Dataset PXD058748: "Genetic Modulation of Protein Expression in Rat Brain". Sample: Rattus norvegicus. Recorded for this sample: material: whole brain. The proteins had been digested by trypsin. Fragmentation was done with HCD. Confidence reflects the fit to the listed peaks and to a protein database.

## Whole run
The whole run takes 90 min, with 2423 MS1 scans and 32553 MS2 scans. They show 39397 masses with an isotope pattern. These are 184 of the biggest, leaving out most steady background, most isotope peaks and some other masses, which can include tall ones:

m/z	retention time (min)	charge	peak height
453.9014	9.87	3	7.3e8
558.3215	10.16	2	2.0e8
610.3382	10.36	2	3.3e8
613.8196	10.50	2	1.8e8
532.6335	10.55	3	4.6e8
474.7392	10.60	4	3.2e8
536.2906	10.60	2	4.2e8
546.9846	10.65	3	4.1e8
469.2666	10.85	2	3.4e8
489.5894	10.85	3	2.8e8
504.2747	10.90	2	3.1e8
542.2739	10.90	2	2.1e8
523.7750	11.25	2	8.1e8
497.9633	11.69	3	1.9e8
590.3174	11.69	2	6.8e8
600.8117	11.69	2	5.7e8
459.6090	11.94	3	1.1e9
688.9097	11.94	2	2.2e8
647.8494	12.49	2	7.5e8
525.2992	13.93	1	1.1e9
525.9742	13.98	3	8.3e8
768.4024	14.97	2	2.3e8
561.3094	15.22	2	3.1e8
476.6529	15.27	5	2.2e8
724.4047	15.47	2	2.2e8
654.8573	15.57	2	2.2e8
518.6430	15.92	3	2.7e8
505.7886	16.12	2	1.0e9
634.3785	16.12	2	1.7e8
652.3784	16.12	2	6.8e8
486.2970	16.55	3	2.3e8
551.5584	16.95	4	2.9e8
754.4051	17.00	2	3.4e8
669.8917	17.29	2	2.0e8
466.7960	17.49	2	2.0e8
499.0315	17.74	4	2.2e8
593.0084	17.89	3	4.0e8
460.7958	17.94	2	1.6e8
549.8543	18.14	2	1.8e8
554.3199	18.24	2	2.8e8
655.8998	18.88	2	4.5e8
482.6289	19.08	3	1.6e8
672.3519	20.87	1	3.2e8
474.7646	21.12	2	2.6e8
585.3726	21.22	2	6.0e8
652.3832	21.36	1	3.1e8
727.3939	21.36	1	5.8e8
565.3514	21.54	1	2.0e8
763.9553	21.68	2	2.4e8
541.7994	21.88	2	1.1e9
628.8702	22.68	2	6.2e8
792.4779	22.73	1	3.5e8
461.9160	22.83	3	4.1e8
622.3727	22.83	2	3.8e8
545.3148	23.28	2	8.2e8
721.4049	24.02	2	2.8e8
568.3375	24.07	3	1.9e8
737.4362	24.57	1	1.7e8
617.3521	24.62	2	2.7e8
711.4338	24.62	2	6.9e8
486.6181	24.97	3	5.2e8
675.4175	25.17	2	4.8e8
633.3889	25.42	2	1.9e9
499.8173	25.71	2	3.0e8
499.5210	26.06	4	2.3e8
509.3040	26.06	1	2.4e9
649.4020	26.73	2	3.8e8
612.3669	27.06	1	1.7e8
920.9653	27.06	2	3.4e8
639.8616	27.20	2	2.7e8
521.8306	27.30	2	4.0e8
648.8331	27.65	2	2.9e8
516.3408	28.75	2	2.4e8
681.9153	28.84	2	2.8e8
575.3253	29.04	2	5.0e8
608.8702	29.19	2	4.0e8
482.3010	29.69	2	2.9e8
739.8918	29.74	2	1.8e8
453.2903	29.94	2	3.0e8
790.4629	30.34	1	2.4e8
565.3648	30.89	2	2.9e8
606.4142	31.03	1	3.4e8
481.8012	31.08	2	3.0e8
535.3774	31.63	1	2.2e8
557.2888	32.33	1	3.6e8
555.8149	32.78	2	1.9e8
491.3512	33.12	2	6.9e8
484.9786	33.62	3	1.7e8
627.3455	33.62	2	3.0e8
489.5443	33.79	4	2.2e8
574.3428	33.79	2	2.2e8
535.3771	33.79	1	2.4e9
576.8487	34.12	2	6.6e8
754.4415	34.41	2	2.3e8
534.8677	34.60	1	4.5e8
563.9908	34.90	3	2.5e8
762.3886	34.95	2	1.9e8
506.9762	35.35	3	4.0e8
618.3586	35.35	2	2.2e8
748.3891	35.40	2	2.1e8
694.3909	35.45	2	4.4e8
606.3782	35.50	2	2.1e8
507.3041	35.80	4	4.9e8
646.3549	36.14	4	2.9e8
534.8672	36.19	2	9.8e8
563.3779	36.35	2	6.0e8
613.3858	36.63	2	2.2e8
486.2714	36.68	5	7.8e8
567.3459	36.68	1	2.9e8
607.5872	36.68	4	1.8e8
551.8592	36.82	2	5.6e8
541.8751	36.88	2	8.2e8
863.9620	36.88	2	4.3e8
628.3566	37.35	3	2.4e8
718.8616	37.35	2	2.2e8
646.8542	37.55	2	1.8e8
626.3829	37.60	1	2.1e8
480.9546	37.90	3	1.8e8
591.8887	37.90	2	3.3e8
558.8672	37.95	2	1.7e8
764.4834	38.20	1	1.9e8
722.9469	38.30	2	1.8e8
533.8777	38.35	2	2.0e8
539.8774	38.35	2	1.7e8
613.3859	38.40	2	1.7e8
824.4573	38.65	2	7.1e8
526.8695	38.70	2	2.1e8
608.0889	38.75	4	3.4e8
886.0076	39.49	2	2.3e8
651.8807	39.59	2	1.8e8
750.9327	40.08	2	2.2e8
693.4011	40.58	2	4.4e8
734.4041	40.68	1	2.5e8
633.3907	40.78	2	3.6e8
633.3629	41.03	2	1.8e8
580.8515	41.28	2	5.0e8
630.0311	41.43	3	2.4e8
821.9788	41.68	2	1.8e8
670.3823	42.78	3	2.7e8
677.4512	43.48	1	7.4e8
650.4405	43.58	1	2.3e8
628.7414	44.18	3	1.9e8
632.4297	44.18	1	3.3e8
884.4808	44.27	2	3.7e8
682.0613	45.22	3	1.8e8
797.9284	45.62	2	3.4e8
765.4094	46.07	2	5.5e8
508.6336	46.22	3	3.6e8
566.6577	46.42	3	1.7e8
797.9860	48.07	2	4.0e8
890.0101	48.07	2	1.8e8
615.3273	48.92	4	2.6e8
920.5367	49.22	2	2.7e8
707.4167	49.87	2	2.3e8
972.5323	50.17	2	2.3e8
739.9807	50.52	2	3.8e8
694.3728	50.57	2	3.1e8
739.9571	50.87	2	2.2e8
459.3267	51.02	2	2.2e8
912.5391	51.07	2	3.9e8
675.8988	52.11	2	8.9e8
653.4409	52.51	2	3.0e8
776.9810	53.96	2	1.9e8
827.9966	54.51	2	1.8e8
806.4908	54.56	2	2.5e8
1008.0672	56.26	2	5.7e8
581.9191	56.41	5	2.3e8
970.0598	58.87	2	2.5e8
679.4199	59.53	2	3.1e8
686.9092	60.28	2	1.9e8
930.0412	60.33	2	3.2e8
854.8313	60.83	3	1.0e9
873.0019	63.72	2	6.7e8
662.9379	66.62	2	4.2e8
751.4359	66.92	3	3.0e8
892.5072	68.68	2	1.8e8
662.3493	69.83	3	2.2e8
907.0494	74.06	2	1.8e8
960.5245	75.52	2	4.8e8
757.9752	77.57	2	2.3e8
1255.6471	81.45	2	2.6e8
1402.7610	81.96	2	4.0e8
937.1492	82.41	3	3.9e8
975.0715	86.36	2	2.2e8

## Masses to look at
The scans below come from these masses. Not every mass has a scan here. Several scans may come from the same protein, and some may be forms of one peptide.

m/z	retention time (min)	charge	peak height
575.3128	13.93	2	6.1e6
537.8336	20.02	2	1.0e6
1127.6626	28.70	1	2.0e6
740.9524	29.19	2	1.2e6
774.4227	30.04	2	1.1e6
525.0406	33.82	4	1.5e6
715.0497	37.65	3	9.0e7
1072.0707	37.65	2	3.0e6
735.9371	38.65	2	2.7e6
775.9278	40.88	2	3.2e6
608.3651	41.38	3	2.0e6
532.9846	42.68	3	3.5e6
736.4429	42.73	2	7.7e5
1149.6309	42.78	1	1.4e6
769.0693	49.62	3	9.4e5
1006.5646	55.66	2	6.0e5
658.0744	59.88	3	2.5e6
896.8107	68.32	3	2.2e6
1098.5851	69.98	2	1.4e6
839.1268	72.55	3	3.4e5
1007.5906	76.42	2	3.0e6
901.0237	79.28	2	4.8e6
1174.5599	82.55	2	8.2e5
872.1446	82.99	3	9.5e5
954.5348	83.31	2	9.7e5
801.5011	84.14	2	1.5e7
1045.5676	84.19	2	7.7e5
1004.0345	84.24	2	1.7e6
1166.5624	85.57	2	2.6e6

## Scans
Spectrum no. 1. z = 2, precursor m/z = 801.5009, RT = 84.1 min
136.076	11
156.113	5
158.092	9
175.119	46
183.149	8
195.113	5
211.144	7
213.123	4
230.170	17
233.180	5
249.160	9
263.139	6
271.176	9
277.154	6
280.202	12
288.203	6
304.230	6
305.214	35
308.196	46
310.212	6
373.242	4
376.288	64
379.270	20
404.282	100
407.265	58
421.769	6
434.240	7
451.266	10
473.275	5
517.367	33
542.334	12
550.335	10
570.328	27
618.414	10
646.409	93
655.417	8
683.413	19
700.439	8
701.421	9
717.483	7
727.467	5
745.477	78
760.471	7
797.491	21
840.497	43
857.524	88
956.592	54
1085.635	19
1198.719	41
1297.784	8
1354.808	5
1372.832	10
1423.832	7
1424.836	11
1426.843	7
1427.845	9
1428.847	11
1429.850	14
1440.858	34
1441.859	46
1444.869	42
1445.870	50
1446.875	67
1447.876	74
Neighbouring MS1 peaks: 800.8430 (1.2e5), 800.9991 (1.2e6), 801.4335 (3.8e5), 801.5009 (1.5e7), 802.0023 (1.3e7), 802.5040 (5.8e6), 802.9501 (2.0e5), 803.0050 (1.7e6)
First choice: [TMTpro]-VLEVPPIVYLR, very high
From: Cytosolic acyl coenzyme A thioester hydrolase (Acot7, Q64559)
Marked peaks:
m/z 136.076: imm. Y
m/z 158.092: y1-NH3
m/z 175.119: y1
m/z 183.149: int. PI-CO
m/z 195.113: int. PP
m/z 211.144: int. PI
m/z 249.160: int. YL-CO
m/z 263.139: int. VY
m/z 271.176: y2-NH3
m/z 277.154: int. YL
m/z 288.203: y2
m/z 305.214: tag ion
m/z 308.196: int. PPI
m/z 310.212: int. PIV
m/z 376.288: a1
m/z 404.282: b1
m/z 407.265: int. VPPI
m/z 434.240: y3-NH3
m/z 451.266: y3
m/z 473.275: int. PIVY
m/z 517.367: b2
m/z 550.335: y4
m/z 570.328: int. PPIVY
m/z 618.414: a3
m/z 646.409: b3
m/z 683.413: int. PPIVYL
m/z 717.483: a4
m/z 727.467: b4-H2O
m/z 745.477: b4
m/z 760.471: y6
m/z 840.497: y7-NH3
m/z 857.524: y7
m/z 956.592: y8
m/z 1085.635: y9
m/z 1198.719: y10

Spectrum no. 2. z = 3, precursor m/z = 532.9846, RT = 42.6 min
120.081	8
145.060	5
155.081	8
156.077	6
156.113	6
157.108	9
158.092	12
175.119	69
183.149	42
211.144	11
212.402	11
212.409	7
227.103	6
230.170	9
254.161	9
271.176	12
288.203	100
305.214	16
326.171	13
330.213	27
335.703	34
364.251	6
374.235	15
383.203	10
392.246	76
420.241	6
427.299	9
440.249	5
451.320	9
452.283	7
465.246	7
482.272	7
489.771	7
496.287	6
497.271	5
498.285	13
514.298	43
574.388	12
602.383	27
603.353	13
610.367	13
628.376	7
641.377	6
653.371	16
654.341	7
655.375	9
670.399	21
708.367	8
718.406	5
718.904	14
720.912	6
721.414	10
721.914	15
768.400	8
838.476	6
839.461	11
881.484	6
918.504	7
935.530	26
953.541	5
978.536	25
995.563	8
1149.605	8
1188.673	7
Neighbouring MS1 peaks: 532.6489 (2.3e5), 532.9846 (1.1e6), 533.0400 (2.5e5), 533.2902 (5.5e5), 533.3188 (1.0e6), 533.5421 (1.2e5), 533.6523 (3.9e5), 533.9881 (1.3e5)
First choice: [TMTpro]-SPIPLDRPELR, very high
From: Regulating synaptic membrane exocytosis protein 2 (Rims2, Q9JIS1)
Marked peaks:
m/z 157.108: y1-H2O
m/z 158.092: y1-NH3
m/z 175.119: y1
m/z 183.149: int. PI-CO
m/z 211.144: int. PI
m/z 227.103: int. PE
m/z 254.161: int. RP
m/z 271.176: y2-NH3
m/z 288.203: y2
m/z 305.214: tag ion
m/z 326.171: int. PLD
m/z 335.703: y5^2
m/z 364.251: a1
m/z 383.203: int. RPE
m/z 392.246: b1
m/z 482.272: int. PLDR
m/z 489.771: y8-NH3^2
m/z 496.287: y4-H2O
m/z 497.271: y4-NH3
m/z 498.285: y8^2
m/z 514.298: y4
m/z 574.388: a3
m/z 602.383: b3
m/z 603.353: y10^2
m/z 653.371: y5-NH3
m/z 655.375: b9^2
m/z 670.399: y5
m/z 708.367: int. PLDRPE
m/z 768.400: y6-NH3
m/z 881.484: y7-NH3
m/z 978.536: y8-NH3
m/z 995.563: y8
m/z 1188.673: y10-NH3

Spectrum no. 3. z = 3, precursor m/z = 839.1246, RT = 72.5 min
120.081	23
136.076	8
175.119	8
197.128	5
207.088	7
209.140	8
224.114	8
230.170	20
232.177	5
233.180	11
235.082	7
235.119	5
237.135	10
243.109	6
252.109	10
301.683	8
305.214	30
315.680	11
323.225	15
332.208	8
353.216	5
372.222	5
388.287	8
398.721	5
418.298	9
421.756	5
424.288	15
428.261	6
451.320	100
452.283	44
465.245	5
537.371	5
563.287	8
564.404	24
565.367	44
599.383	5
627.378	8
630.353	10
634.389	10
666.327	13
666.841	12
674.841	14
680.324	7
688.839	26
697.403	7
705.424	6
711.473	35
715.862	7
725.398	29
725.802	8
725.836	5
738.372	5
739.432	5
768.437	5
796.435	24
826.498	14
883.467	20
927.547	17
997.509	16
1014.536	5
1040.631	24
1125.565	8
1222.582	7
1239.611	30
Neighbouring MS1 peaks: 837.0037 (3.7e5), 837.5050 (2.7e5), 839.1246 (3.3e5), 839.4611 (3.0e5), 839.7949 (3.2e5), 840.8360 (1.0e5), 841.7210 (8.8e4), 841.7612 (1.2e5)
First choice: [TMTpro]-FIC[Carbamidomethyl]ASNQNHVLTDFIK[TMTpro], very high
From: Threonine synthase-like 1 (Thnsl1, E9PTK4)
Marked peaks:
m/z 120.081: imm. F
m/z 209.140: int. HV-CO
m/z 224.114: int. NH-CO
m/z 237.135: int. HV
m/z 243.109: int. NQ
m/z 252.109: int. NH
m/z 305.214: tag ion
m/z 424.288: a1
m/z 451.320: y1
m/z 452.283: b1
m/z 537.371: a2
m/z 564.404: y2
m/z 565.367: b2
m/z 680.324: b9-NH3^2
m/z 688.839: b9^2
m/z 697.403: a3
m/z 711.473: y3
m/z 725.398: b3
m/z 738.372: b10^2
m/z 768.437: a4
m/z 796.435: b4
m/z 826.498: y4
m/z 883.467: b5
m/z 927.547: y5
m/z 997.509: b6
m/z 1040.631: y6
m/z 1125.565: b7
m/z 1222.582: b8-NH3
m/z 1239.611: b8

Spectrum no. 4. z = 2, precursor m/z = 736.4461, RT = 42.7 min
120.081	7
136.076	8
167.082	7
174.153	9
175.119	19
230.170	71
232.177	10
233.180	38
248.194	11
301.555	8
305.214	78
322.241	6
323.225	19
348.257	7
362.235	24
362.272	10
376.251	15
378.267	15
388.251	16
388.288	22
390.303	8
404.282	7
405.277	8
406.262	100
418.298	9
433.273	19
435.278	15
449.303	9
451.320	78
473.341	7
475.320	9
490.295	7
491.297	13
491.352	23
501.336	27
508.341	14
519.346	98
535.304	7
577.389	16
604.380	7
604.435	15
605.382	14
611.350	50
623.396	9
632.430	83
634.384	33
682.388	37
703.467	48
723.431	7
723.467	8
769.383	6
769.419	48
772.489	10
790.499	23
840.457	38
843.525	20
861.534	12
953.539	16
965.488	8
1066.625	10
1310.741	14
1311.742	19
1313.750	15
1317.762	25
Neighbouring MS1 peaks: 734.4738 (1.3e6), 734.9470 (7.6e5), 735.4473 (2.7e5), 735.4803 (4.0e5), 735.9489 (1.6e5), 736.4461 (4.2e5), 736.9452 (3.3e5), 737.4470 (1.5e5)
First choice: [TMTpro]-TLLASAC[Carbamidomethyl]K[TMTpro], very high
From: Elongator complex protein 2 (Elp2, Q496Z0)
Marked peaks:
m/z 305.214: tag ion
m/z 378.267: a1
m/z 406.262: b1
m/z 451.320: y1
m/z 491.352: a2
m/z 501.336: b2-H2O
m/z 519.346: b2
m/z 604.435: a3
m/z 611.350: y2
m/z 632.430: b3
m/z 682.388: y3
m/z 703.467: b4
m/z 769.419: y4
m/z 772.489: b5-H2O
m/z 790.499: b5
m/z 840.457: y5
m/z 843.525: b6-H2O
m/z 861.534: b6
m/z 953.539: y6
m/z 1066.625: y7

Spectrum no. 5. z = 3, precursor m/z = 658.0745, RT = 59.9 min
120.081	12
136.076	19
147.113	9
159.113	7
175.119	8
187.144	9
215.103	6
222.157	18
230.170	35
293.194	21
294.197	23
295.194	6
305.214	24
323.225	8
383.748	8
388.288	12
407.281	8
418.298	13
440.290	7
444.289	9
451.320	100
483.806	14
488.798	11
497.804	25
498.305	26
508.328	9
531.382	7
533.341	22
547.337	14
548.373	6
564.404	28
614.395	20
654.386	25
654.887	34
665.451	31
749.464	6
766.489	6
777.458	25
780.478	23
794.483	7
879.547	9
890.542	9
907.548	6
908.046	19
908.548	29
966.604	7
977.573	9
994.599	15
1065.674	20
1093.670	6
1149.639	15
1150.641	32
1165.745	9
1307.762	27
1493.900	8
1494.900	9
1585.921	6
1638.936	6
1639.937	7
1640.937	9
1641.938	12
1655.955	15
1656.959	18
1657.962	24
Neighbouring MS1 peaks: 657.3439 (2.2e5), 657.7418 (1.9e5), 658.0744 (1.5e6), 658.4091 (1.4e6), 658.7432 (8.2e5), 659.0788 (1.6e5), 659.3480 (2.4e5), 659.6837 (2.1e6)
First choice: [TMTpro]-RLGYISVVDTLK[TMTpro], very high
From: Ankyrin 2 (Ank2, A0A0G2KAS9)
Marked peaks:
m/z 136.076: imm. Y
m/z 215.103: int. VD
m/z 305.214: tag ion
m/z 451.320: y1
m/z 488.798: b6-H2O^2
m/z 497.804: b6^2
m/z 498.305: b6^2+i
m/z 547.337: b7^2
m/z 564.404: y2
m/z 614.395: b3-NH3
m/z 654.386: b9^2
m/z 654.887: b9^2+i
m/z 665.451: y3
m/z 766.489: a4
m/z 777.458: b4-NH3
m/z 780.478: y4
m/z 794.483: b4
m/z 879.547: y5
m/z 890.542: b5-NH3
m/z 966.604: a6
m/z 977.573: b6-NH3
m/z 994.599: b6
m/z 1065.674: a7
m/z 1093.670: b7
m/z 1307.762: b9
m/z 1493.900: y11-H2O
m/z 1494.900: y11-H2O+i

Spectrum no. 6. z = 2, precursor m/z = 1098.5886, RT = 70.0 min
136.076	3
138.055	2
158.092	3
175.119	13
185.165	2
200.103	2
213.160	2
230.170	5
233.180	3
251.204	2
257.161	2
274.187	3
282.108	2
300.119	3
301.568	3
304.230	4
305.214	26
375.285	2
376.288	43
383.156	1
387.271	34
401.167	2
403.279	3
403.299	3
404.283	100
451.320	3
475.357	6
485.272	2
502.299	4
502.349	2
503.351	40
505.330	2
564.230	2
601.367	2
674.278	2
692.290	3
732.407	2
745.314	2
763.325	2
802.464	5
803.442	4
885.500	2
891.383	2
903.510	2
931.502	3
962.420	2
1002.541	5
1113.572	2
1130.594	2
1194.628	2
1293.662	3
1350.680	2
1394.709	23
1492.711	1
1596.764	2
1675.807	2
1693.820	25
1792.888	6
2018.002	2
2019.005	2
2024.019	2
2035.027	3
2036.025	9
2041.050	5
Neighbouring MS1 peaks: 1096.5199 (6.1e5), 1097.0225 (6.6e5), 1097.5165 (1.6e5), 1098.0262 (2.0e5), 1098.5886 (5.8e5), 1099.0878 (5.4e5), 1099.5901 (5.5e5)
First choice: [TMTpro]-VVPSDTYQAQAMVDIVR, very high
From: Metabotropic glutamate receptor 4 (Grm4, P31423)
Marked peaks:
m/z 136.076: imm. Y
m/z 158.092: y1-NH3
m/z 175.119: y1
m/z 185.165: int. IV-CO
m/z 200.103: int. QA
m/z 213.160: int. IV
m/z 257.161: y2-NH3
m/z 274.187: y2
m/z 282.108: int. PSD-H2O
m/z 300.119: int. PSD
m/z 305.214: tag ion
m/z 376.288: a1
m/z 387.271: y3
m/z 401.167: int. PSDT
m/z 404.283: b1
m/z 475.357: a2
m/z 485.272: y4-NH3
m/z 502.299: y4
m/z 503.351: b2
m/z 564.230: int. PSDTY
m/z 601.367: y5
m/z 692.290: int. PSDTYQ
m/z 732.407: y6
m/z 802.464: b5
m/z 803.442: y7
m/z 885.500: b6-H2O
m/z 903.510: b6
m/z 931.502: y8
m/z 1002.541: y9
m/z 1113.572: y10-NH3
m/z 1130.594: y10
m/z 1194.628: b8
m/z 1293.662: y11
m/z 1394.709: y12
m/z 1492.711: y13-NH3
m/z 1596.764: y14
m/z 1675.807: y15-H2O
m/z 1693.820: y15
m/z 1792.888: y16

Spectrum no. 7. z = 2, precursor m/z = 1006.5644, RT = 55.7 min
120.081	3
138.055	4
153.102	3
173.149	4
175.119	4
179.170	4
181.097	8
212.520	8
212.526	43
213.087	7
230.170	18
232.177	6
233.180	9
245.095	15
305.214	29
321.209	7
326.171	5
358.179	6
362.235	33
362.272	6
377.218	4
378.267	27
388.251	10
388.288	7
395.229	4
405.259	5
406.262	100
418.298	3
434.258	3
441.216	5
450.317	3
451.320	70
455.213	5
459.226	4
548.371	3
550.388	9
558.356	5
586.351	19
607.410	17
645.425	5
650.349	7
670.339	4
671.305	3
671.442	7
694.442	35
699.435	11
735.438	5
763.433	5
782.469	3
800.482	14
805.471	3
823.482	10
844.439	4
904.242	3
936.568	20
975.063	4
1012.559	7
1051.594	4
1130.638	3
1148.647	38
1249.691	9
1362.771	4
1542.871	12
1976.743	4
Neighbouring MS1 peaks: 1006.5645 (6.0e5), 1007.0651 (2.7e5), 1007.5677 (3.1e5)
First choice: [TMTpro]-TPM[Oxidation]ITPDLESGVK[TMTpro], very high
From: Plexin-A4 (Plxna4, D3ZES7)
Marked peaks:
m/z 213.087: int. PD
m/z 245.095: int. PM[Oxidation]
m/z 305.214: tag ion
m/z 326.171: int. PDL
m/z 358.179: int. PM[Oxidation]I
m/z 378.267: a1
m/z 406.262: b1
m/z 451.320: y1
m/z 455.213: int. PDLE
m/z 459.226: int. PM[Oxidation]IT
m/z 550.388: y2
m/z 586.351: b3-CH4SO
m/z 607.410: y3
m/z 650.349: b3
m/z 671.305: int. PM[Oxidation]ITPD
m/z 694.442: y4
m/z 699.435: b4-CH4SO
m/z 735.438: a4
m/z 763.433: b4
m/z 800.482: b5-CH4SO
m/z 805.471: y5-H2O
m/z 823.482: y5
m/z 936.568: y6
m/z 1012.559: b7-CH4SO
m/z 1051.594: y7
m/z 1130.638: y8-H2O
m/z 1148.647: y8
m/z 1249.691: y9
m/z 1362.771: y10
m/z 1542.871: y12-CH4SO

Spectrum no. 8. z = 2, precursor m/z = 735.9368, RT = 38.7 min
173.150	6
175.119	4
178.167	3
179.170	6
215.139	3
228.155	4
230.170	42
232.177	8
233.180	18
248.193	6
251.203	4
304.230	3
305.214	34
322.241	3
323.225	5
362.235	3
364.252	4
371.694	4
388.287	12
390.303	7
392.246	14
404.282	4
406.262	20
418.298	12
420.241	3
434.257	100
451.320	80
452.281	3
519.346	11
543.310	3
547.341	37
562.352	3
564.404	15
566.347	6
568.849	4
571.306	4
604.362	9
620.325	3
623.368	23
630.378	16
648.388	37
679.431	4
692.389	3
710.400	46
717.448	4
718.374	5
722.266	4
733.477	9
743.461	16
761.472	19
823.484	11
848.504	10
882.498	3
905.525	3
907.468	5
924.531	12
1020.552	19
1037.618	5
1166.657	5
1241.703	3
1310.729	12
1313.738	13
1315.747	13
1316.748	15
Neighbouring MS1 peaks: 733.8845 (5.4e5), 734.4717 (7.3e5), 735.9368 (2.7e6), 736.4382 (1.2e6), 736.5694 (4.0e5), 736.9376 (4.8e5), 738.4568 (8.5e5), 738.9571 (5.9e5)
First choice: [TMTpro]-EITISGDK[TMTpro], very high
From: Phosphatidylinositol-glycan-specific phospholipase D (Gpld1, Q8R2H5)
Marked peaks:
m/z 215.139: int. IT
m/z 305.214: tag ion
m/z 406.262: a1
m/z 434.257: b1
m/z 451.320: y1
m/z 519.346: a2
m/z 547.341: b2
m/z 566.347: y2
m/z 623.368: y3
m/z 630.378: b3-H2O
m/z 648.388: b3
m/z 692.389: y4-H2O
m/z 710.400: y4
m/z 733.477: a4
m/z 743.461: b4-H2O
m/z 761.472: b4
m/z 823.484: y5
m/z 848.504: b5
m/z 905.525: b6
m/z 924.531: y6
m/z 1020.552: b7
m/z 1037.618: y7

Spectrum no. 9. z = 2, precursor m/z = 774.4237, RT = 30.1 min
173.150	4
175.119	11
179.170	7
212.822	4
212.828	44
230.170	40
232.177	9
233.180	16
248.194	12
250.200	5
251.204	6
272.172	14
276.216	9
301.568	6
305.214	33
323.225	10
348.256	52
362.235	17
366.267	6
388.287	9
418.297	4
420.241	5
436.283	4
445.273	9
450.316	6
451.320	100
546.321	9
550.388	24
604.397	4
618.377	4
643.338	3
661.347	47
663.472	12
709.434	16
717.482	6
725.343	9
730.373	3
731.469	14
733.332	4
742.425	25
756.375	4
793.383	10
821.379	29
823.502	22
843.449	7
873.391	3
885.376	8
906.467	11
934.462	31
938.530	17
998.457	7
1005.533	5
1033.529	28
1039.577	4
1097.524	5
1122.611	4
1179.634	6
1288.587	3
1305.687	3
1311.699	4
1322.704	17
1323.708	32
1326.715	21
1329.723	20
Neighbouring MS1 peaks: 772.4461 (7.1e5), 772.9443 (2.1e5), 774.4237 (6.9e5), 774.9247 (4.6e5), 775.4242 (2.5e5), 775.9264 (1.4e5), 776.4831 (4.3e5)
First choice: [TMTpro]-GM[Oxidation]TDC[Carbamidomethyl]LVK[TMTpro], very high
From: Mitochondrial glutamate carrier 2 (Slc25a18, Q505J6)
Marked peaks:
m/z 305.214: tag ion
m/z 362.235: b1
m/z 445.273: b2-CH4SO
m/z 451.320: y1
m/z 546.321: b3-CH4SO
m/z 550.388: y2
m/z 661.347: b4-CH4SO
m/z 663.472: y3
m/z 725.343: b4
m/z 742.425: parent-CH4SO^2
m/z 821.379: b5-CH4SO
m/z 823.502: y4
m/z 885.376: b5
m/z 934.462: b6-CH4SO
m/z 938.530: y5
m/z 998.457: b6
m/z 1033.529: b7-CH4SO
m/z 1039.577: y6
m/z 1097.524: b7
m/z 1122.611: y7-CH4SO

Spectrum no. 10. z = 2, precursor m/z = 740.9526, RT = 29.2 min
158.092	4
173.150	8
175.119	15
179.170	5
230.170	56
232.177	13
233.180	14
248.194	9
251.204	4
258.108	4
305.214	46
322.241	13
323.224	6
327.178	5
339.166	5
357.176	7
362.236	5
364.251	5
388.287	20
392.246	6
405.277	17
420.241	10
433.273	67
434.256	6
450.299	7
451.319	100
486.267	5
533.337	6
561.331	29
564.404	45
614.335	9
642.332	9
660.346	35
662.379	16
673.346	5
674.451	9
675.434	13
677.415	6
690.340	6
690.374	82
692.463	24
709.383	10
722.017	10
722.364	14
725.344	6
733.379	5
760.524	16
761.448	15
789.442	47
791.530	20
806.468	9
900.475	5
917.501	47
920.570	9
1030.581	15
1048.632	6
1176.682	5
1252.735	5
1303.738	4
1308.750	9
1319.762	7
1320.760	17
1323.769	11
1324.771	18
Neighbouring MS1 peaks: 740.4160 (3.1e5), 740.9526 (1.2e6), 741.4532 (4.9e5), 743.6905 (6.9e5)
First choice: [TMTpro]-QQEVQLK[TMTpro], high
From: Taxilin gamma (Txlng, A0A0G2QC39)
Marked peaks:
m/z 258.108: int. QE
m/z 305.214: tag ion
m/z 339.166: int. QEV-H2O
m/z 357.176: int. QEV
m/z 405.277: a1
m/z 433.273: b1
m/z 451.319: y1
m/z 533.337: a2
m/z 561.331: b2
m/z 564.404: y2
m/z 662.379: a3
m/z 673.346: b3-NH3
m/z 674.451: y3-H2O
m/z 675.434: y3-NH3
m/z 690.374: b3
m/z 692.463: y3
m/z 761.448: a4
m/z 789.442: b4
m/z 791.530: y4
m/z 900.475: b5-NH3
m/z 917.501: b5
m/z 920.570: y5
m/z 1030.581: b6
m/z 1048.632: y6

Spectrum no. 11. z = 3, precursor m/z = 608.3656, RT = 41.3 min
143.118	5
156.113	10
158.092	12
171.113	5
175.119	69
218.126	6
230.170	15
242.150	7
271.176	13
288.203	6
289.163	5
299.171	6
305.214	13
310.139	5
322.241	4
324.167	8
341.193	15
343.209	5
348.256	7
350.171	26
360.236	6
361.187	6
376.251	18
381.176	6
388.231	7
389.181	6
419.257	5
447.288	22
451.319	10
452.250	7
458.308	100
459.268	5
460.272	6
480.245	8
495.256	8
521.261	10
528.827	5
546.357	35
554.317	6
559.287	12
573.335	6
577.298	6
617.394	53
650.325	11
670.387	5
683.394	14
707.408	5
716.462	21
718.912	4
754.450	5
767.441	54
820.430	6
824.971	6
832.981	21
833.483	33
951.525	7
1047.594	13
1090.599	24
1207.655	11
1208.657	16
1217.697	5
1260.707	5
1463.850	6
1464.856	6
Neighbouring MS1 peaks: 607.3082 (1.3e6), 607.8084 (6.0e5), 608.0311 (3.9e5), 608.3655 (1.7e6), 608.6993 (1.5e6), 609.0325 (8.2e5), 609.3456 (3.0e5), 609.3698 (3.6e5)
First choice: [TMTpro]-AAVAVPSRPPDAVLR, very high
From: Peroxisomal multifunctional enzyme type 2 (Hsd17b4, P97852)
Marked peaks:
m/z 143.118: int. AV-CO
m/z 158.092: y1-NH3
m/z 171.113: int. AV
m/z 175.119: y1
m/z 242.150: int. AVA
m/z 271.176: y2-NH3
m/z 288.203: y2
m/z 305.214: tag ion
m/z 310.139: int. PPD
m/z 341.193: int. PSR
m/z 348.256: a1
m/z 376.251: b1
m/z 381.176: int. PPDA
m/z 447.288: b2
m/z 458.308: y4
m/z 480.245: int. PPDAV
m/z 528.827: b8^2
m/z 546.357: b3
m/z 554.317: y10^2
m/z 573.335: y5
m/z 617.394: b4
m/z 650.325: int. PSRPPD
m/z 670.387: y6
m/z 683.394: b11^2
m/z 716.462: b5
m/z 718.912: b12^2
m/z 767.441: y7
m/z 1090.599: y10-NH3
m/z 1260.707: y12-NH3

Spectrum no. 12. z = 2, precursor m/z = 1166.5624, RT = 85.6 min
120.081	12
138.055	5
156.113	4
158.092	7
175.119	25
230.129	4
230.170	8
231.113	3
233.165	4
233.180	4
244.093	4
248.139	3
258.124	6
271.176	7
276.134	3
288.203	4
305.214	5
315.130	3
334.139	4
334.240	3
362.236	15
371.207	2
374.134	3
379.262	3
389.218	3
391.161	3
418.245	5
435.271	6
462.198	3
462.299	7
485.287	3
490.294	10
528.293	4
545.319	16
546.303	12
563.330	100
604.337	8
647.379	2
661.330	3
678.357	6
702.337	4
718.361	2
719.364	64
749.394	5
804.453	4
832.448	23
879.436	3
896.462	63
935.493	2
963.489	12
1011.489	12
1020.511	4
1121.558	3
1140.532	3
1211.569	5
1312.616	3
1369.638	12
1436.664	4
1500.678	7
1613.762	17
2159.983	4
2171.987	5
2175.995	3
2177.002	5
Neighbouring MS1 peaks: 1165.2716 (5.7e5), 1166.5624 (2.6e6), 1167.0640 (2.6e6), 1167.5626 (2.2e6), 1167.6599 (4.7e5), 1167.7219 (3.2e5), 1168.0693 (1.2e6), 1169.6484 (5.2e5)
First choice: [TMTpro]-GQNDLMGTAEDFADQFLR, very high
From: Surfeit locus protein 1 (Surf4, A0A8L2UMZ7)
Marked peaks:
m/z 120.081: imm. F
m/z 158.092: y1-NH3
m/z 175.119: y1
m/z 244.093: int. DQ
m/z 248.139: int. QF-CO
m/z 271.176: y2-NH3
m/z 276.134: int. QF
m/z 288.203: y2
m/z 305.214: tag ion
m/z 315.130: int. ADQ
m/z 334.139: int. DFA
m/z 334.240: a1
m/z 362.236: b1
m/z 389.218: int. QFL
m/z 391.161: int. DQF
m/z 418.245: y3-NH3
m/z 435.271: y3
m/z 462.198: int. FADQ
m/z 462.299: a2
m/z 490.294: b2
m/z 545.319: y4-H2O
m/z 546.303: y4-NH3
m/z 563.330: y4
m/z 604.337: b3
m/z 661.330: y5-NH3
m/z 678.357: y5
m/z 702.337: b4-NH3
m/z 719.364: b4
m/z 749.394: y6
m/z 804.453: a5
m/z 832.448: b5
m/z 879.436: y7-NH3
m/z 896.462: y7
m/z 935.493: a6
m/z 963.489: b6
m/z 1011.489: y8
m/z 1020.511: b7
m/z 1121.558: b8
m/z 1140.532: y9
m/z 1211.569: y10
m/z 1312.616: y11
m/z 1369.638: y12
m/z 1436.664: b11
m/z 1500.678: y13
m/z 1613.762: y14

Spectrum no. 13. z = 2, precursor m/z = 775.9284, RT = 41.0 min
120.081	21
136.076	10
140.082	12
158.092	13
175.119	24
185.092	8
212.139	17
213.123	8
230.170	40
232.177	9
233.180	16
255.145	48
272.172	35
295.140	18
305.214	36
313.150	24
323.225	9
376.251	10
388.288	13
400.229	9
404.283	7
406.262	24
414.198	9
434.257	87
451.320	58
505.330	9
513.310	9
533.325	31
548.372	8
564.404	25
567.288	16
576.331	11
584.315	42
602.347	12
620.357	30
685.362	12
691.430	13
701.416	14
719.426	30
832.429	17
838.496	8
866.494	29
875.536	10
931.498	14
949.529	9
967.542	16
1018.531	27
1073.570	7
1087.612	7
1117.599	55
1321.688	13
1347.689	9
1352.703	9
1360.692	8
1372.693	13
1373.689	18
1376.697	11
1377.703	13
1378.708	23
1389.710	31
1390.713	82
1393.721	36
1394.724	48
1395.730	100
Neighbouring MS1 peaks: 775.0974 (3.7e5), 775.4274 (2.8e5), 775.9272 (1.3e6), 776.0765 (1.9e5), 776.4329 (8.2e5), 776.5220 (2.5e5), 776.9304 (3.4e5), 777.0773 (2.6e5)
First choice: [TMTpro]-EVSVFTPSQPR, very high
From: Phosphatidylinositol transfer protein, membrane-associated 2 (Pitpnm2, A0A8I6AUE0)
Marked peaks:
m/z 120.081: imm. F
m/z 158.092: y1-NH3
m/z 175.119: y1
m/z 185.092: int. PS
m/z 255.145: y2-NH3
m/z 272.172: y2
m/z 295.140: int. PSQ-H2O
m/z 305.214: tag ion
m/z 313.150: int. PSQ
m/z 400.229: y3
m/z 406.262: a1
m/z 414.198: int. TPSQ
m/z 434.257: b1
m/z 505.330: a2
m/z 533.325: b2
m/z 567.288: y5-NH3
m/z 584.315: y5
m/z 602.347: b3-H2O
m/z 620.357: b3
m/z 685.362: y6
m/z 691.430: a4
m/z 701.416: b4-H2O
m/z 719.426: b4
m/z 832.429: y7
m/z 838.496: a5
m/z 866.494: b5
m/z 931.498: y8
m/z 949.529: b6-H2O
m/z 967.542: b6
m/z 1018.531: y9
m/z 1117.599: y10

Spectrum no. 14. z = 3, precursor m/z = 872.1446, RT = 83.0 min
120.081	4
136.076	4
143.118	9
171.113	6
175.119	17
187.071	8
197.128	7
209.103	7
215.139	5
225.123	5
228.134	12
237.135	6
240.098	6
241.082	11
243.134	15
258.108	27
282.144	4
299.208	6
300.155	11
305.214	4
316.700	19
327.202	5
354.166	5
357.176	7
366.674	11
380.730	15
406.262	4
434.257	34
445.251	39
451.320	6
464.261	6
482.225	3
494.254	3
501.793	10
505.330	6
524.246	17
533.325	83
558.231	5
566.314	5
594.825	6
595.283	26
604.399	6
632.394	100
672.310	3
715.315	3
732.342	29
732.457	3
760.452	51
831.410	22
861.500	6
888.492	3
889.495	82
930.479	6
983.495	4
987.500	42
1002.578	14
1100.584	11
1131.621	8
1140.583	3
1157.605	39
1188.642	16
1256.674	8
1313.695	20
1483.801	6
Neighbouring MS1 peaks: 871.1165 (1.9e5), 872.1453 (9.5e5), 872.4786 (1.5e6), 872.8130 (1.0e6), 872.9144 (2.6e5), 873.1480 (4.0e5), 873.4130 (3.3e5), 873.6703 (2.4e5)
First choice: [TMTpro]-EVVQELEGLGVGIGVVHAGYER, very high
From: DnaJ homolog subfamily C member 16 (Dnajc16, Q5FVM7)
Marked peaks:
m/z 136.076: imm. Y
m/z 143.118: int. GL-CO
m/z 171.113: int. GL
m/z 175.119: y1
m/z 187.071: int. EG
m/z 209.103: int. HA
m/z 215.139: int. EL-CO
m/z 225.123: int. EL-H2O
m/z 228.134: int. VQ
m/z 237.135: int. VH
m/z 240.098: int. QE-H2O
m/z 243.134: int. EL
m/z 258.108: int. QE
m/z 282.144: int. LEG-H2O
m/z 300.155: int. LEG
m/z 305.214: tag ion
m/z 327.202: int. VVQ
m/z 357.176: int. VQE
m/z 366.674: y6^2
m/z 406.262: a1
m/z 434.257: b1
m/z 494.254: y9^2
m/z 505.330: a2
m/z 524.246: y4
m/z 533.325: b2
m/z 595.283: y5
m/z 604.399: a3
m/z 632.394: b3
m/z 715.315: y6-NH3
m/z 732.342: y6
m/z 732.457: a4
m/z 760.452: b4
m/z 831.410: y7
m/z 861.500: a5
m/z 889.495: b5
m/z 930.479: y8
m/z 987.500: y9
m/z 1002.578: b6
m/z 1100.584: y10
m/z 1131.621: b7
m/z 1140.583: y11-NH3
m/z 1157.605: y11
m/z 1188.642: b8
m/z 1256.674: y12
m/z 1313.695: y13
m/z 1483.801: y15

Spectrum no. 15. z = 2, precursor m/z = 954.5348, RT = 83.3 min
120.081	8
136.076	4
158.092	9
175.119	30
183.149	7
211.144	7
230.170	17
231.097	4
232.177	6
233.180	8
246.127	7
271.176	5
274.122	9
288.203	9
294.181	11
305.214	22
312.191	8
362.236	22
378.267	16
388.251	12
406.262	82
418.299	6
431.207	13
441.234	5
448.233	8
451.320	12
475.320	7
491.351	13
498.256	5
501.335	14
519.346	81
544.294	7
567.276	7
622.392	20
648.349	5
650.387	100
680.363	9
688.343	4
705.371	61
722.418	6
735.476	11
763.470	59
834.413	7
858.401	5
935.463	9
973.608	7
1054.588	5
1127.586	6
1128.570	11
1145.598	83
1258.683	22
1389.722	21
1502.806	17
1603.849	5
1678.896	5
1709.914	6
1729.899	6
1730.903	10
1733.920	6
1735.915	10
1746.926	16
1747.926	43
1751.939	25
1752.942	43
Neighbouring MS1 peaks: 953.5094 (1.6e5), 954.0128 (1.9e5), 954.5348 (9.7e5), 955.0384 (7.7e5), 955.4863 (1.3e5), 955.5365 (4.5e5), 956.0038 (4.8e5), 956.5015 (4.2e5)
First choice: [TMTpro]-TLMLPLTEGSLC[Carbamidomethyl]LR, very high
From: Mitoguardin 2 (Miga2, A6JTY1)
Marked peaks:
m/z 158.092: y1-NH3
m/z 175.119: y1
m/z 183.149: int. LP-CO
m/z 211.144: int. LP
m/z 231.097: int. TE
m/z 246.127: int. LC[Carbamidomethyl]-CO
m/z 271.176: y2-NH3
m/z 274.122: int. LC[Carbamidomethyl]
m/z 288.203: y2
m/z 294.181: int. PLT-H2O
m/z 305.214: tag ion
m/z 312.191: int. PLT
m/z 378.267: a1
m/z 406.262: b1
m/z 431.207: y3-NH3
m/z 441.234: int. PLTE
m/z 448.233: y3
m/z 491.351: a2
m/z 498.256: int. PLTEG
m/z 501.335: b2-H2O
m/z 519.346: b2
m/z 544.294: y4-NH3
m/z 622.392: a3
m/z 648.349: y5
m/z 650.387: b3
m/z 688.343: y6-NH3
m/z 705.371: y6
m/z 735.476: a4
m/z 763.470: b4
m/z 834.413: y7
m/z 935.463: y8
m/z 973.608: b6
m/z 1127.586: y10-H2O
m/z 1128.570: y10-NH3
m/z 1145.598: y10
m/z 1258.683: y11
m/z 1389.722: y12
m/z 1502.806: y13

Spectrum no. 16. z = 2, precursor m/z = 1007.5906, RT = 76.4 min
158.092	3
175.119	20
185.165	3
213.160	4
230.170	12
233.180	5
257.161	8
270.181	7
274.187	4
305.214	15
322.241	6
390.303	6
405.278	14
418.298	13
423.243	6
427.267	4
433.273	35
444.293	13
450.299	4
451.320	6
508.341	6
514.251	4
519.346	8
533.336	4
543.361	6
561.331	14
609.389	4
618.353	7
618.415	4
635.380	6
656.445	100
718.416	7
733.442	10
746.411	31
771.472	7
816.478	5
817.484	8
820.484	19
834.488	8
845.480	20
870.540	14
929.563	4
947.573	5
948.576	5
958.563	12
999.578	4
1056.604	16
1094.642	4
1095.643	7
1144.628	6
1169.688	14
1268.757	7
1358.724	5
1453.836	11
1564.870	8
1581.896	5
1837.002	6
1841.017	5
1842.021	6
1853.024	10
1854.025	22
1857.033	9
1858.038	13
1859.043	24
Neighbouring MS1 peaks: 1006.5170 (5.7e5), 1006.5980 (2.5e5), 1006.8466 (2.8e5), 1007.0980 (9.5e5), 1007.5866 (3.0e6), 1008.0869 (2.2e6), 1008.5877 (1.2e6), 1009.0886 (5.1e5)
First choice: [TMTpro]-QQGQVLGEVDLVGIVR, high
From: Surfeit locus protein 1 (Surf4, A0A8L2UMZ7)
Marked peaks:
m/z 158.092: y1-NH3
m/z 175.119: y1
m/z 185.165: int. VL-CO
m/z 213.160: int. VL
m/z 257.161: y2-NH3
m/z 270.181: int. VLG
m/z 274.187: y2
m/z 305.214: tag ion
m/z 405.278: a1
m/z 427.267: y4-NH3
m/z 433.273: b1
m/z 444.293: y4
m/z 533.336: a2
m/z 543.361: y5
m/z 561.331: b2
m/z 618.353: b3
m/z 656.445: y6
m/z 718.416: y14-H2O^2
m/z 746.411: b4
m/z 771.472: y7
m/z 817.484: a5
m/z 845.480: b5
m/z 870.540: y8
m/z 958.563: b6
m/z 999.578: y9
m/z 1056.604: y10
m/z 1144.628: b8
m/z 1169.688: y11
m/z 1268.757: y12
m/z 1358.724: b10
m/z 1453.836: y14
m/z 1564.870: y15-NH3
m/z 1581.896: y15
Probably mixed in: [TMTpro]-LTVDTIFVPNTGK[TMTpro], 2+, precursor 1007.10. Ions: y1 451.320, y2 508.341, b2 519.346, y3 609.389, b3 618.415, b4 733.442, y5 820.484, b5 834.488, b6 947.573, b7 1094.642

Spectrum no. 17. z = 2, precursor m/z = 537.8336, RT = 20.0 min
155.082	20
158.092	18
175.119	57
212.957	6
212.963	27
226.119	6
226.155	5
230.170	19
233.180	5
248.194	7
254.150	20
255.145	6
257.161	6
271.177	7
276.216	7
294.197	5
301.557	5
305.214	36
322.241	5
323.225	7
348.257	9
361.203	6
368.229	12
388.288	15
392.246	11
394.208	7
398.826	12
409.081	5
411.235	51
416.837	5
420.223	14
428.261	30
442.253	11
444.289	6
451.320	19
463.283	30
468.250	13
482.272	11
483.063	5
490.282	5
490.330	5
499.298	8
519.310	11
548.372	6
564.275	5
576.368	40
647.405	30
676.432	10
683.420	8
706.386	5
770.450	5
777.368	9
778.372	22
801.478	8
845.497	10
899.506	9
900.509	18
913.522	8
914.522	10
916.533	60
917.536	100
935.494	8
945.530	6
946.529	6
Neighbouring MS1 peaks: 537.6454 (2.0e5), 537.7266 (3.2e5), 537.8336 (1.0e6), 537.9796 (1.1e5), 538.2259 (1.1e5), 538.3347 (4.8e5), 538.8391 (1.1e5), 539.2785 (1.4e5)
First choice: [TMTpro]-SALAPGVR, high
From: E3 ubiquitin-protein ligase RNF114 (Rnf114, Q6J2U6)
Marked peaks:
m/z 158.092: y1-NH3
m/z 175.119: y1
m/z 226.119: int. APG
m/z 254.150: int. PGV
m/z 257.161: y2-NH3
m/z 305.214: tag ion
m/z 392.246: b1
m/z 411.235: y4-NH3
m/z 428.261: y4
m/z 463.283: b2
m/z 482.272: y5-NH3
m/z 499.298: y5
m/z 548.372: a3
m/z 576.368: b3
m/z 647.405: b4
m/z 683.420: y7
m/z 801.478: b6

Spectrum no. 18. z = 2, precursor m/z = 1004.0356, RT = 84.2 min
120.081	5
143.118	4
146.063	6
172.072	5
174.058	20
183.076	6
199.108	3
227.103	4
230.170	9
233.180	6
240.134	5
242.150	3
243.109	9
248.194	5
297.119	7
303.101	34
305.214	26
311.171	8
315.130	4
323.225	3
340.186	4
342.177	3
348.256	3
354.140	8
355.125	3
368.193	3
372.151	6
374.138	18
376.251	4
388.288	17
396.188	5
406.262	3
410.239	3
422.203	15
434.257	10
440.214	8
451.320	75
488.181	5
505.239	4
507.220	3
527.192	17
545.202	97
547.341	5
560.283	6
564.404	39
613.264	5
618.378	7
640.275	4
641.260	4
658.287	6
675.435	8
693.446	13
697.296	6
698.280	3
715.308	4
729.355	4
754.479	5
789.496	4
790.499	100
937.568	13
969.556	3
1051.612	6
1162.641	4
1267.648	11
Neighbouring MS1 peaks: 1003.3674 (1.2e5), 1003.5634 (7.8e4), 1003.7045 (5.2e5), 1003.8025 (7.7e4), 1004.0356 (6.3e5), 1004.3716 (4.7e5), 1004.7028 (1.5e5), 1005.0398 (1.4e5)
First choice: [Acetyl]-MEANGLGLQNFPELK[TMTpro], high
From: Uroporphyrinogen decarboxylase (Urod, A0A9K3Y7K6)
Marked peaks:
m/z 120.081: imm. F
m/z 146.063: a1
m/z 172.072: int. NG
m/z 174.058: b1
m/z 199.108: int. PE-CO
m/z 227.103: int. PE
m/z 242.150: int. LQ
m/z 243.109: int. QN
m/z 297.119: int. EAN-H2O
m/z 303.101: b2
m/z 305.214: tag ion
m/z 315.130: int. EAN
m/z 340.186: int. PEL
m/z 342.177: int. NGLG
m/z 372.151: int. EANG
m/z 374.138: b3
m/z 451.320: y1
m/z 488.181: b4
m/z 527.192: b5-H2O
m/z 545.202: b5
m/z 564.404: y2
m/z 640.275: b6-H2O
m/z 641.260: b6-NH3
m/z 658.287: b6
m/z 675.435: y3-H2O
m/z 693.446: y3
m/z 697.296: b7-H2O
m/z 698.280: b7-NH3
m/z 715.308: b7
m/z 790.499: y4
m/z 937.568: y5
m/z 1051.612: y6
m/z 1162.641: y7-NH3

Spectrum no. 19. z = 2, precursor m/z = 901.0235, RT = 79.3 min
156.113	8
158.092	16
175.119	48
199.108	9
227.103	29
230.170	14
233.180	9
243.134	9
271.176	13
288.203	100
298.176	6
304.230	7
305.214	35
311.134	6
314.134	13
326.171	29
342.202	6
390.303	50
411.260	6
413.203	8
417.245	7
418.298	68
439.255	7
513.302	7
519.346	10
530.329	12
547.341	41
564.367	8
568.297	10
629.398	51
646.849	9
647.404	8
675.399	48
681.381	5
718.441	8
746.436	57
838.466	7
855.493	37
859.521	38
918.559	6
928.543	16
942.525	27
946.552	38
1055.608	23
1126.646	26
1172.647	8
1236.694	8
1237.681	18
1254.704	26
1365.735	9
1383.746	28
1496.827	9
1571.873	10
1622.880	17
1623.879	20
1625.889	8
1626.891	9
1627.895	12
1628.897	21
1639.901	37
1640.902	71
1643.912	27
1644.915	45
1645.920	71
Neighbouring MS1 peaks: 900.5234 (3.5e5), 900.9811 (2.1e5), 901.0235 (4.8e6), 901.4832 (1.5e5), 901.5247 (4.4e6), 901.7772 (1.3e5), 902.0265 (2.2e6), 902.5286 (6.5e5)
First choice: [TMTpro]-LEQALSPEVLELR, very high
From: BolA-like protein 1 (Bola1, A0A8I6AAH7)
Marked peaks:
m/z 158.092: y1-NH3
m/z 175.119: y1
m/z 199.108: int. PE-CO
m/z 227.103: int. PE
m/z 243.134: int. LE
m/z 271.176: y2-NH3
m/z 288.203: y2
m/z 298.176: int. LSP
m/z 305.214: tag ion
m/z 314.134: int. SPE
m/z 326.171: int. PEV
m/z 342.202: int. EVL
m/z 390.303: a1
m/z 413.203: int. SPEV
m/z 417.245: y3
m/z 418.298: b1
m/z 439.255: int. PEVL
m/z 513.302: y4-NH3
m/z 519.346: a2
m/z 530.329: y4
m/z 547.341: b2
m/z 568.297: int. PEVLE
m/z 629.398: y5
m/z 647.404: a3
m/z 675.399: b3
m/z 681.381: int. PEVLEL
m/z 718.441: a4
m/z 746.436: b4
m/z 838.466: y7-NH3
m/z 855.493: y7
m/z 859.521: b5
m/z 918.559: a6
m/z 928.543: b6-H2O
m/z 942.525: y8
m/z 946.552: b6
m/z 1055.608: y9
m/z 1126.646: y10
m/z 1172.647: b8
m/z 1236.694: y11-H2O
m/z 1237.681: y11-NH3
m/z 1254.704: y11
m/z 1365.735: y12-H2O
m/z 1383.746: y12
m/z 1496.827: b11-NH3

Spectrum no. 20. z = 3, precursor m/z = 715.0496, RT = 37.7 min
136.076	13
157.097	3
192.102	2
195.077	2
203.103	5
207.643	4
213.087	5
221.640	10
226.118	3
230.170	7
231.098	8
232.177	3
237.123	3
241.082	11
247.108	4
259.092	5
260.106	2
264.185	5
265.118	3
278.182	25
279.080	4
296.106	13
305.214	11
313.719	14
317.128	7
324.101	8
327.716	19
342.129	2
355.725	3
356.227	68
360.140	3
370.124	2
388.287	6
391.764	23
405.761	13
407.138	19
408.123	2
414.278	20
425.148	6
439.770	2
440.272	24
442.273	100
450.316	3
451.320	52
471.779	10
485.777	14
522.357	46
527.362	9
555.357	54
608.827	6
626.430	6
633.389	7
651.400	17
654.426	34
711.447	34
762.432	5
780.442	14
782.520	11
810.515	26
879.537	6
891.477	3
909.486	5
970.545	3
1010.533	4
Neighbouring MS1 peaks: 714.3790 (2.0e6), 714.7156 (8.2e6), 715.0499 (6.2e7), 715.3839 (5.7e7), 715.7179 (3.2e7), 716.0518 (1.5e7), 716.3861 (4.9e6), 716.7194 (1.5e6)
First choice: [TMTpro]-HLVGVC[Carbamidomethyl]YTEEEAK[TMTpro], very high
From: Cytochrome c-1 (Cyc1, D3ZFQ8)
Marked peaks:
m/z 136.076: imm. Y
m/z 157.097: int. VG
m/z 203.103: int. TE-CO
m/z 213.087: int. TE-H2O
m/z 221.640: b1^2
m/z 231.098: int. TE
m/z 237.123: int. YT-CO
m/z 241.082: int. EE-H2O
m/z 247.108: int. YT-H2O
m/z 259.092: int. EE
m/z 260.106: int. VC[Carbamidomethyl]
m/z 265.118: int. YT
m/z 278.182: b2^2
m/z 296.106: int. C[Carbamidomethyl]Y-CO
m/z 305.214: tag ion
m/z 317.128: int. GVC[Carbamidomethyl]
m/z 324.101: int. C[Carbamidomethyl]Y
m/z 327.716: b3^2
m/z 342.129: int. TEE-H2O
m/z 356.227: b4^2
m/z 360.140: int. TEE
m/z 405.761: b5^2
m/z 407.138: int. C[Carbamidomethyl]YT-H2O
m/z 414.278: a1
m/z 425.148: int. C[Carbamidomethyl]YT
m/z 442.273: b1
m/z 451.320: y1
m/z 485.777: b6^2
m/z 522.357: y2
m/z 527.362: a2
m/z 555.357: b2
m/z 608.827: b8-H2O^2
m/z 626.430: a3
m/z 633.389: y3-H2O
m/z 651.400: y3
m/z 654.426: b3
m/z 711.447: b4
m/z 762.432: y4-H2O
m/z 780.442: y4
m/z 782.520: a5
m/z 810.515: b5
m/z 891.477: y5-H2O
m/z 909.486: y5
m/z 970.545: b6
m/z 1010.533: y6

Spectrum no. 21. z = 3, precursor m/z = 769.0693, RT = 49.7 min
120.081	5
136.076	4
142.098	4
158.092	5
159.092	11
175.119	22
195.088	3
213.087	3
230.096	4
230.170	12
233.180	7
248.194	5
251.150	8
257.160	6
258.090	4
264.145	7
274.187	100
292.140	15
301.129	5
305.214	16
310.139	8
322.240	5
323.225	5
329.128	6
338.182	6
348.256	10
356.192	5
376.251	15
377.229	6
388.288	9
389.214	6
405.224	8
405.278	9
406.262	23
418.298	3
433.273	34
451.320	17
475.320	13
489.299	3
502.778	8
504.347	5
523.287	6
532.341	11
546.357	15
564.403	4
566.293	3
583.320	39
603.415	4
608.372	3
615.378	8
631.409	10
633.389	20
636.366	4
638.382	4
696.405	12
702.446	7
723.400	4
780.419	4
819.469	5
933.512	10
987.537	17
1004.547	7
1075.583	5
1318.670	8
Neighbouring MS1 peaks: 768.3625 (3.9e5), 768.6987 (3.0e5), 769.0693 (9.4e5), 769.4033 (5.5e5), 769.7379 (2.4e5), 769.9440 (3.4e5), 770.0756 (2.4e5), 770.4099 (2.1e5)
First choice: [TMTpro]-QLSWNAAQDPGHLPPDVR, very high
From: G-protein-signaling modulator 1 (Gpsm1, Q9R080)
Marked peaks:
m/z 158.092: y1-NH3
m/z 159.092: imm. W
m/z 175.119: y1
m/z 195.088: int. GH
m/z 213.087: int. DP
m/z 251.150: int. HL
m/z 257.160: y2-NH3
m/z 274.187: y2
m/z 292.140: int. PGH
m/z 301.129: int. WN
m/z 305.214: tag ion
m/z 310.139: int. PPD
m/z 389.214: y3
m/z 405.224: int. PGHL
m/z 405.278: a1
m/z 433.273: b1
m/z 546.357: b2
m/z 566.293: y5-NH3
m/z 583.320: y5
m/z 615.378: b3-H2O
m/z 633.389: b3
m/z 696.405: y6
m/z 819.469: b4
m/z 933.512: b5
m/z 987.537: y9
m/z 1004.547: b6
m/z 1075.583: b7
m/z 1318.670: b9

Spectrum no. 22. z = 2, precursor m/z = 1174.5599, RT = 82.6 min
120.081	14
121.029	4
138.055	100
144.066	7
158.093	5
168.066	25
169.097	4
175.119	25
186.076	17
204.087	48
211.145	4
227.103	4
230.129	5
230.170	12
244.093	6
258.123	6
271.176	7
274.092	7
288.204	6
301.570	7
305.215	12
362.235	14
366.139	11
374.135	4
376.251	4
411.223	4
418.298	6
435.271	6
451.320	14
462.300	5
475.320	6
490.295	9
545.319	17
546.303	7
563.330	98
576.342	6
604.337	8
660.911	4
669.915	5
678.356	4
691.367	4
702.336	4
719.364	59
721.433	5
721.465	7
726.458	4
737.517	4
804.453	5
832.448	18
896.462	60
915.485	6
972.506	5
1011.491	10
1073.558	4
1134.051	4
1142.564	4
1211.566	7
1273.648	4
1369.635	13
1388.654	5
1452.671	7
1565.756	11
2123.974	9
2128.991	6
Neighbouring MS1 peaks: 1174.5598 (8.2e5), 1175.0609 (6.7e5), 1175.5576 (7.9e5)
Against scan 12, the neutral mass is about 15.99 Da heavier. Recurring here: that scan's y2, y3, y4, y5, y7, y8, y10 and y12. Shifted by that mass: scan 12's b11 to 1452.671.
First choice: [TMTpro]-GQNDLM[Oxidation]GTAEDFADQFLR, very high
From: Surfeit locus protein 1 (Surf4, A0A8L2UMZ7)
Marked peaks:
m/z 120.081: imm. F
m/z 158.093: y1-NH3
m/z 175.119: y1
m/z 244.093: int. DQ
m/z 271.176: y2-NH3
m/z 288.204: y2
m/z 305.215: tag ion
m/z 362.235: b1
m/z 435.271: y3
m/z 462.300: a2
m/z 490.295: b2
m/z 545.319: y4-H2O
m/z 546.303: y4-NH3
m/z 563.330: y4
m/z 576.342: a3
m/z 604.337: b3
m/z 678.356: y5
m/z 691.367: a4
m/z 702.336: b4-NH3
m/z 719.364: b4
m/z 804.453: a5
m/z 832.448: b5
m/z 896.462: y7
m/z 915.485: b6-CH4SO
m/z 972.506: b7-CH4SO
m/z 1011.491: y8
m/z 1073.558: b8-CH4SO
m/z 1142.564: parent-CH4SO^2
m/z 1211.566: y10
m/z 1369.635: y12
m/z 1388.654: b11-CH4SO
m/z 1452.671: b11
m/z 1565.756: y14-CH4SO

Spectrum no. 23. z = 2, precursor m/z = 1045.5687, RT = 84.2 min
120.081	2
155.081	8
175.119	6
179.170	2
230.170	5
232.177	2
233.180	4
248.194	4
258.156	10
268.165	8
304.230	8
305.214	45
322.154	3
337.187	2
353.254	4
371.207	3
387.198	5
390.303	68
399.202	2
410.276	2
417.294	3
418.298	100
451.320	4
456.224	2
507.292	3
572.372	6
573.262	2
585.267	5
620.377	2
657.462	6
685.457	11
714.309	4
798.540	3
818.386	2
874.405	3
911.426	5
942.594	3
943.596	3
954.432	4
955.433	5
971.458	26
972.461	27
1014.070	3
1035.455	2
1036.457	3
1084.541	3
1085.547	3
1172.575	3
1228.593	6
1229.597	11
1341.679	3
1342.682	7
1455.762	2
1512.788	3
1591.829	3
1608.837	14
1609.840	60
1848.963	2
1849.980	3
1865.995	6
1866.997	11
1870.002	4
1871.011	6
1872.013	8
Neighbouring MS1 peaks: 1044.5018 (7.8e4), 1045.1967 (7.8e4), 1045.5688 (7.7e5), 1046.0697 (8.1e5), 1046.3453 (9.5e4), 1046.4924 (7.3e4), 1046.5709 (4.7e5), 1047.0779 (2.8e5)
First choice: [TMTpro]-LPGLIGSIPGPFGEEM[Oxidation]R, very high
From: Acid ceramidase (Asah1, Q6P7S1)
Marked peaks:
m/z 120.081: imm. F
m/z 175.119: y1
m/z 258.156: y2-CH4SO
m/z 268.165: int. PGL
m/z 305.214: tag ion
m/z 322.154: y2
m/z 387.198: y3-CH4SO
m/z 390.303: a1
m/z 399.202: int. PGPF
m/z 418.298: b1
m/z 456.224: int. PGPFG
m/z 572.372: b3
m/z 573.262: y5-CH4SO
m/z 585.267: int. PGPFGE
m/z 657.462: a4
m/z 685.457: b4
m/z 798.540: b5
m/z 874.405: y8-CH4SO
m/z 942.594: b7
m/z 943.596: b7+i
m/z 971.458: y9-CH4SO
m/z 972.461: y9-CH4SO+i
m/z 1035.455: y9
m/z 1084.541: y10-CH4SO
m/z 1085.547: y10-CH4SO+i
m/z 1228.593: y12-CH4SO
m/z 1341.679: y13-CH4SO
m/z 1608.837: y16-CH4SO

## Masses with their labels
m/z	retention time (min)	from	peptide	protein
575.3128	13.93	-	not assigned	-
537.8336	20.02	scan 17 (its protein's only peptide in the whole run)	[TMTpro]-SALAPGVR	Rnf114 (rests on one peptide)
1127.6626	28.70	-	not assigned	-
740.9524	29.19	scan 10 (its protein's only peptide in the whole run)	[TMTpro]-QQEVQLK[TMTpro]	Txlng (rests on one peptide)
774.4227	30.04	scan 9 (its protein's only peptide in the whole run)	[TMTpro]-GM[Oxidation]TDC[Carbamidomethyl]LVK[TMTpro]	Slc25a18 (rests on one peptide)
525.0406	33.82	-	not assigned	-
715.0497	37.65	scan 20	[TMTpro]-HLVGVC[Carbamidomethyl]YTEEEAK[TMTpro]	Cyc1
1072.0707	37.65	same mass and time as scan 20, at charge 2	[TMTpro]-HLVGVC[Carbamidomethyl]YTEEEAK[TMTpro]	Cyc1
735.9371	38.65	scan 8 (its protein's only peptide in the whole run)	[TMTpro]-EITISGDK[TMTpro]	Gpld1 (rests on one peptide)
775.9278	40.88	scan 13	[TMTpro]-EVSVFTPSQPR	Pitpnm2
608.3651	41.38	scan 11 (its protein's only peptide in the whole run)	[TMTpro]-AAVAVPSRPPDAVLR	Hsd17b4 (rests on one peptide)
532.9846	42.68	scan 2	[TMTpro]-SPIPLDRPELR	Rims2
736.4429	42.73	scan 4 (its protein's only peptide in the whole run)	[TMTpro]-TLLASAC[Carbamidomethyl]K[TMTpro]	Elp2 (rests on one peptide)
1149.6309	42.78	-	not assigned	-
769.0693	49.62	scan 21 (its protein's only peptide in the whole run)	[TMTpro]-QLSWNAAQDPGHLPPDVR	Gpsm1 (rests on one peptide)
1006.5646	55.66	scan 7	[TMTpro]-TPM[Oxidation]ITPDLESGVK[TMTpro]	Plxna4
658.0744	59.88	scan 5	[TMTpro]-RLGYISVVDTLK[TMTpro]	Ank2
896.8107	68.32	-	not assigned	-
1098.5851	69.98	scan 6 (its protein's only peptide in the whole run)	[TMTpro]-VVPSDTYQAQAMVDIVR	Grm4 (rests on one peptide)
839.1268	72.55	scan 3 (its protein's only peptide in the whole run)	[TMTpro]-FIC[Carbamidomethyl]ASNQNHVLTDFIK[TMTpro]	Thnsl1 (rests on one peptide)
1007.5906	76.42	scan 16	[TMTpro]-QQGQVLGEVDLVGIVR	Surf4
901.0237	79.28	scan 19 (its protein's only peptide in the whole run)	[TMTpro]-LEQALSPEVLELR	Bola1 (rests on one peptide)
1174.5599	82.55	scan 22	[TMTpro]-GQNDLM[Oxidation]GTAEDFADQFLR	Surf4
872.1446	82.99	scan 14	[TMTpro]-EVVQELEGLGVGIGVVHAGYER	Dnajc16
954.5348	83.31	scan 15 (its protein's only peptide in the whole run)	[TMTpro]-TLMLPLTEGSLC[Carbamidomethyl]LR	Miga2 (rests on one peptide)
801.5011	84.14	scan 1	[TMTpro]-VLEVPPIVYLR	Acot7
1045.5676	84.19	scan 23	[TMTpro]-LPGLIGSIPGPFGEEM[Oxidation]R	Asah1
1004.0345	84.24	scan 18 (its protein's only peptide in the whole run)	[Acetyl]-MEANGLGLQNFPELK[TMTpro]	Urod (rests on one peptide)
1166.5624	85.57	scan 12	[TMTpro]-GQNDLMGTAEDFADQFLR	Surf4

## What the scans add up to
- Scans 12, 16 and 22: 2 peptides of Surfeit locus protein 1 (Surf4, A0A8L2UMZ7). These scans cover residues 5-22 and 629-644 of its 741 residues.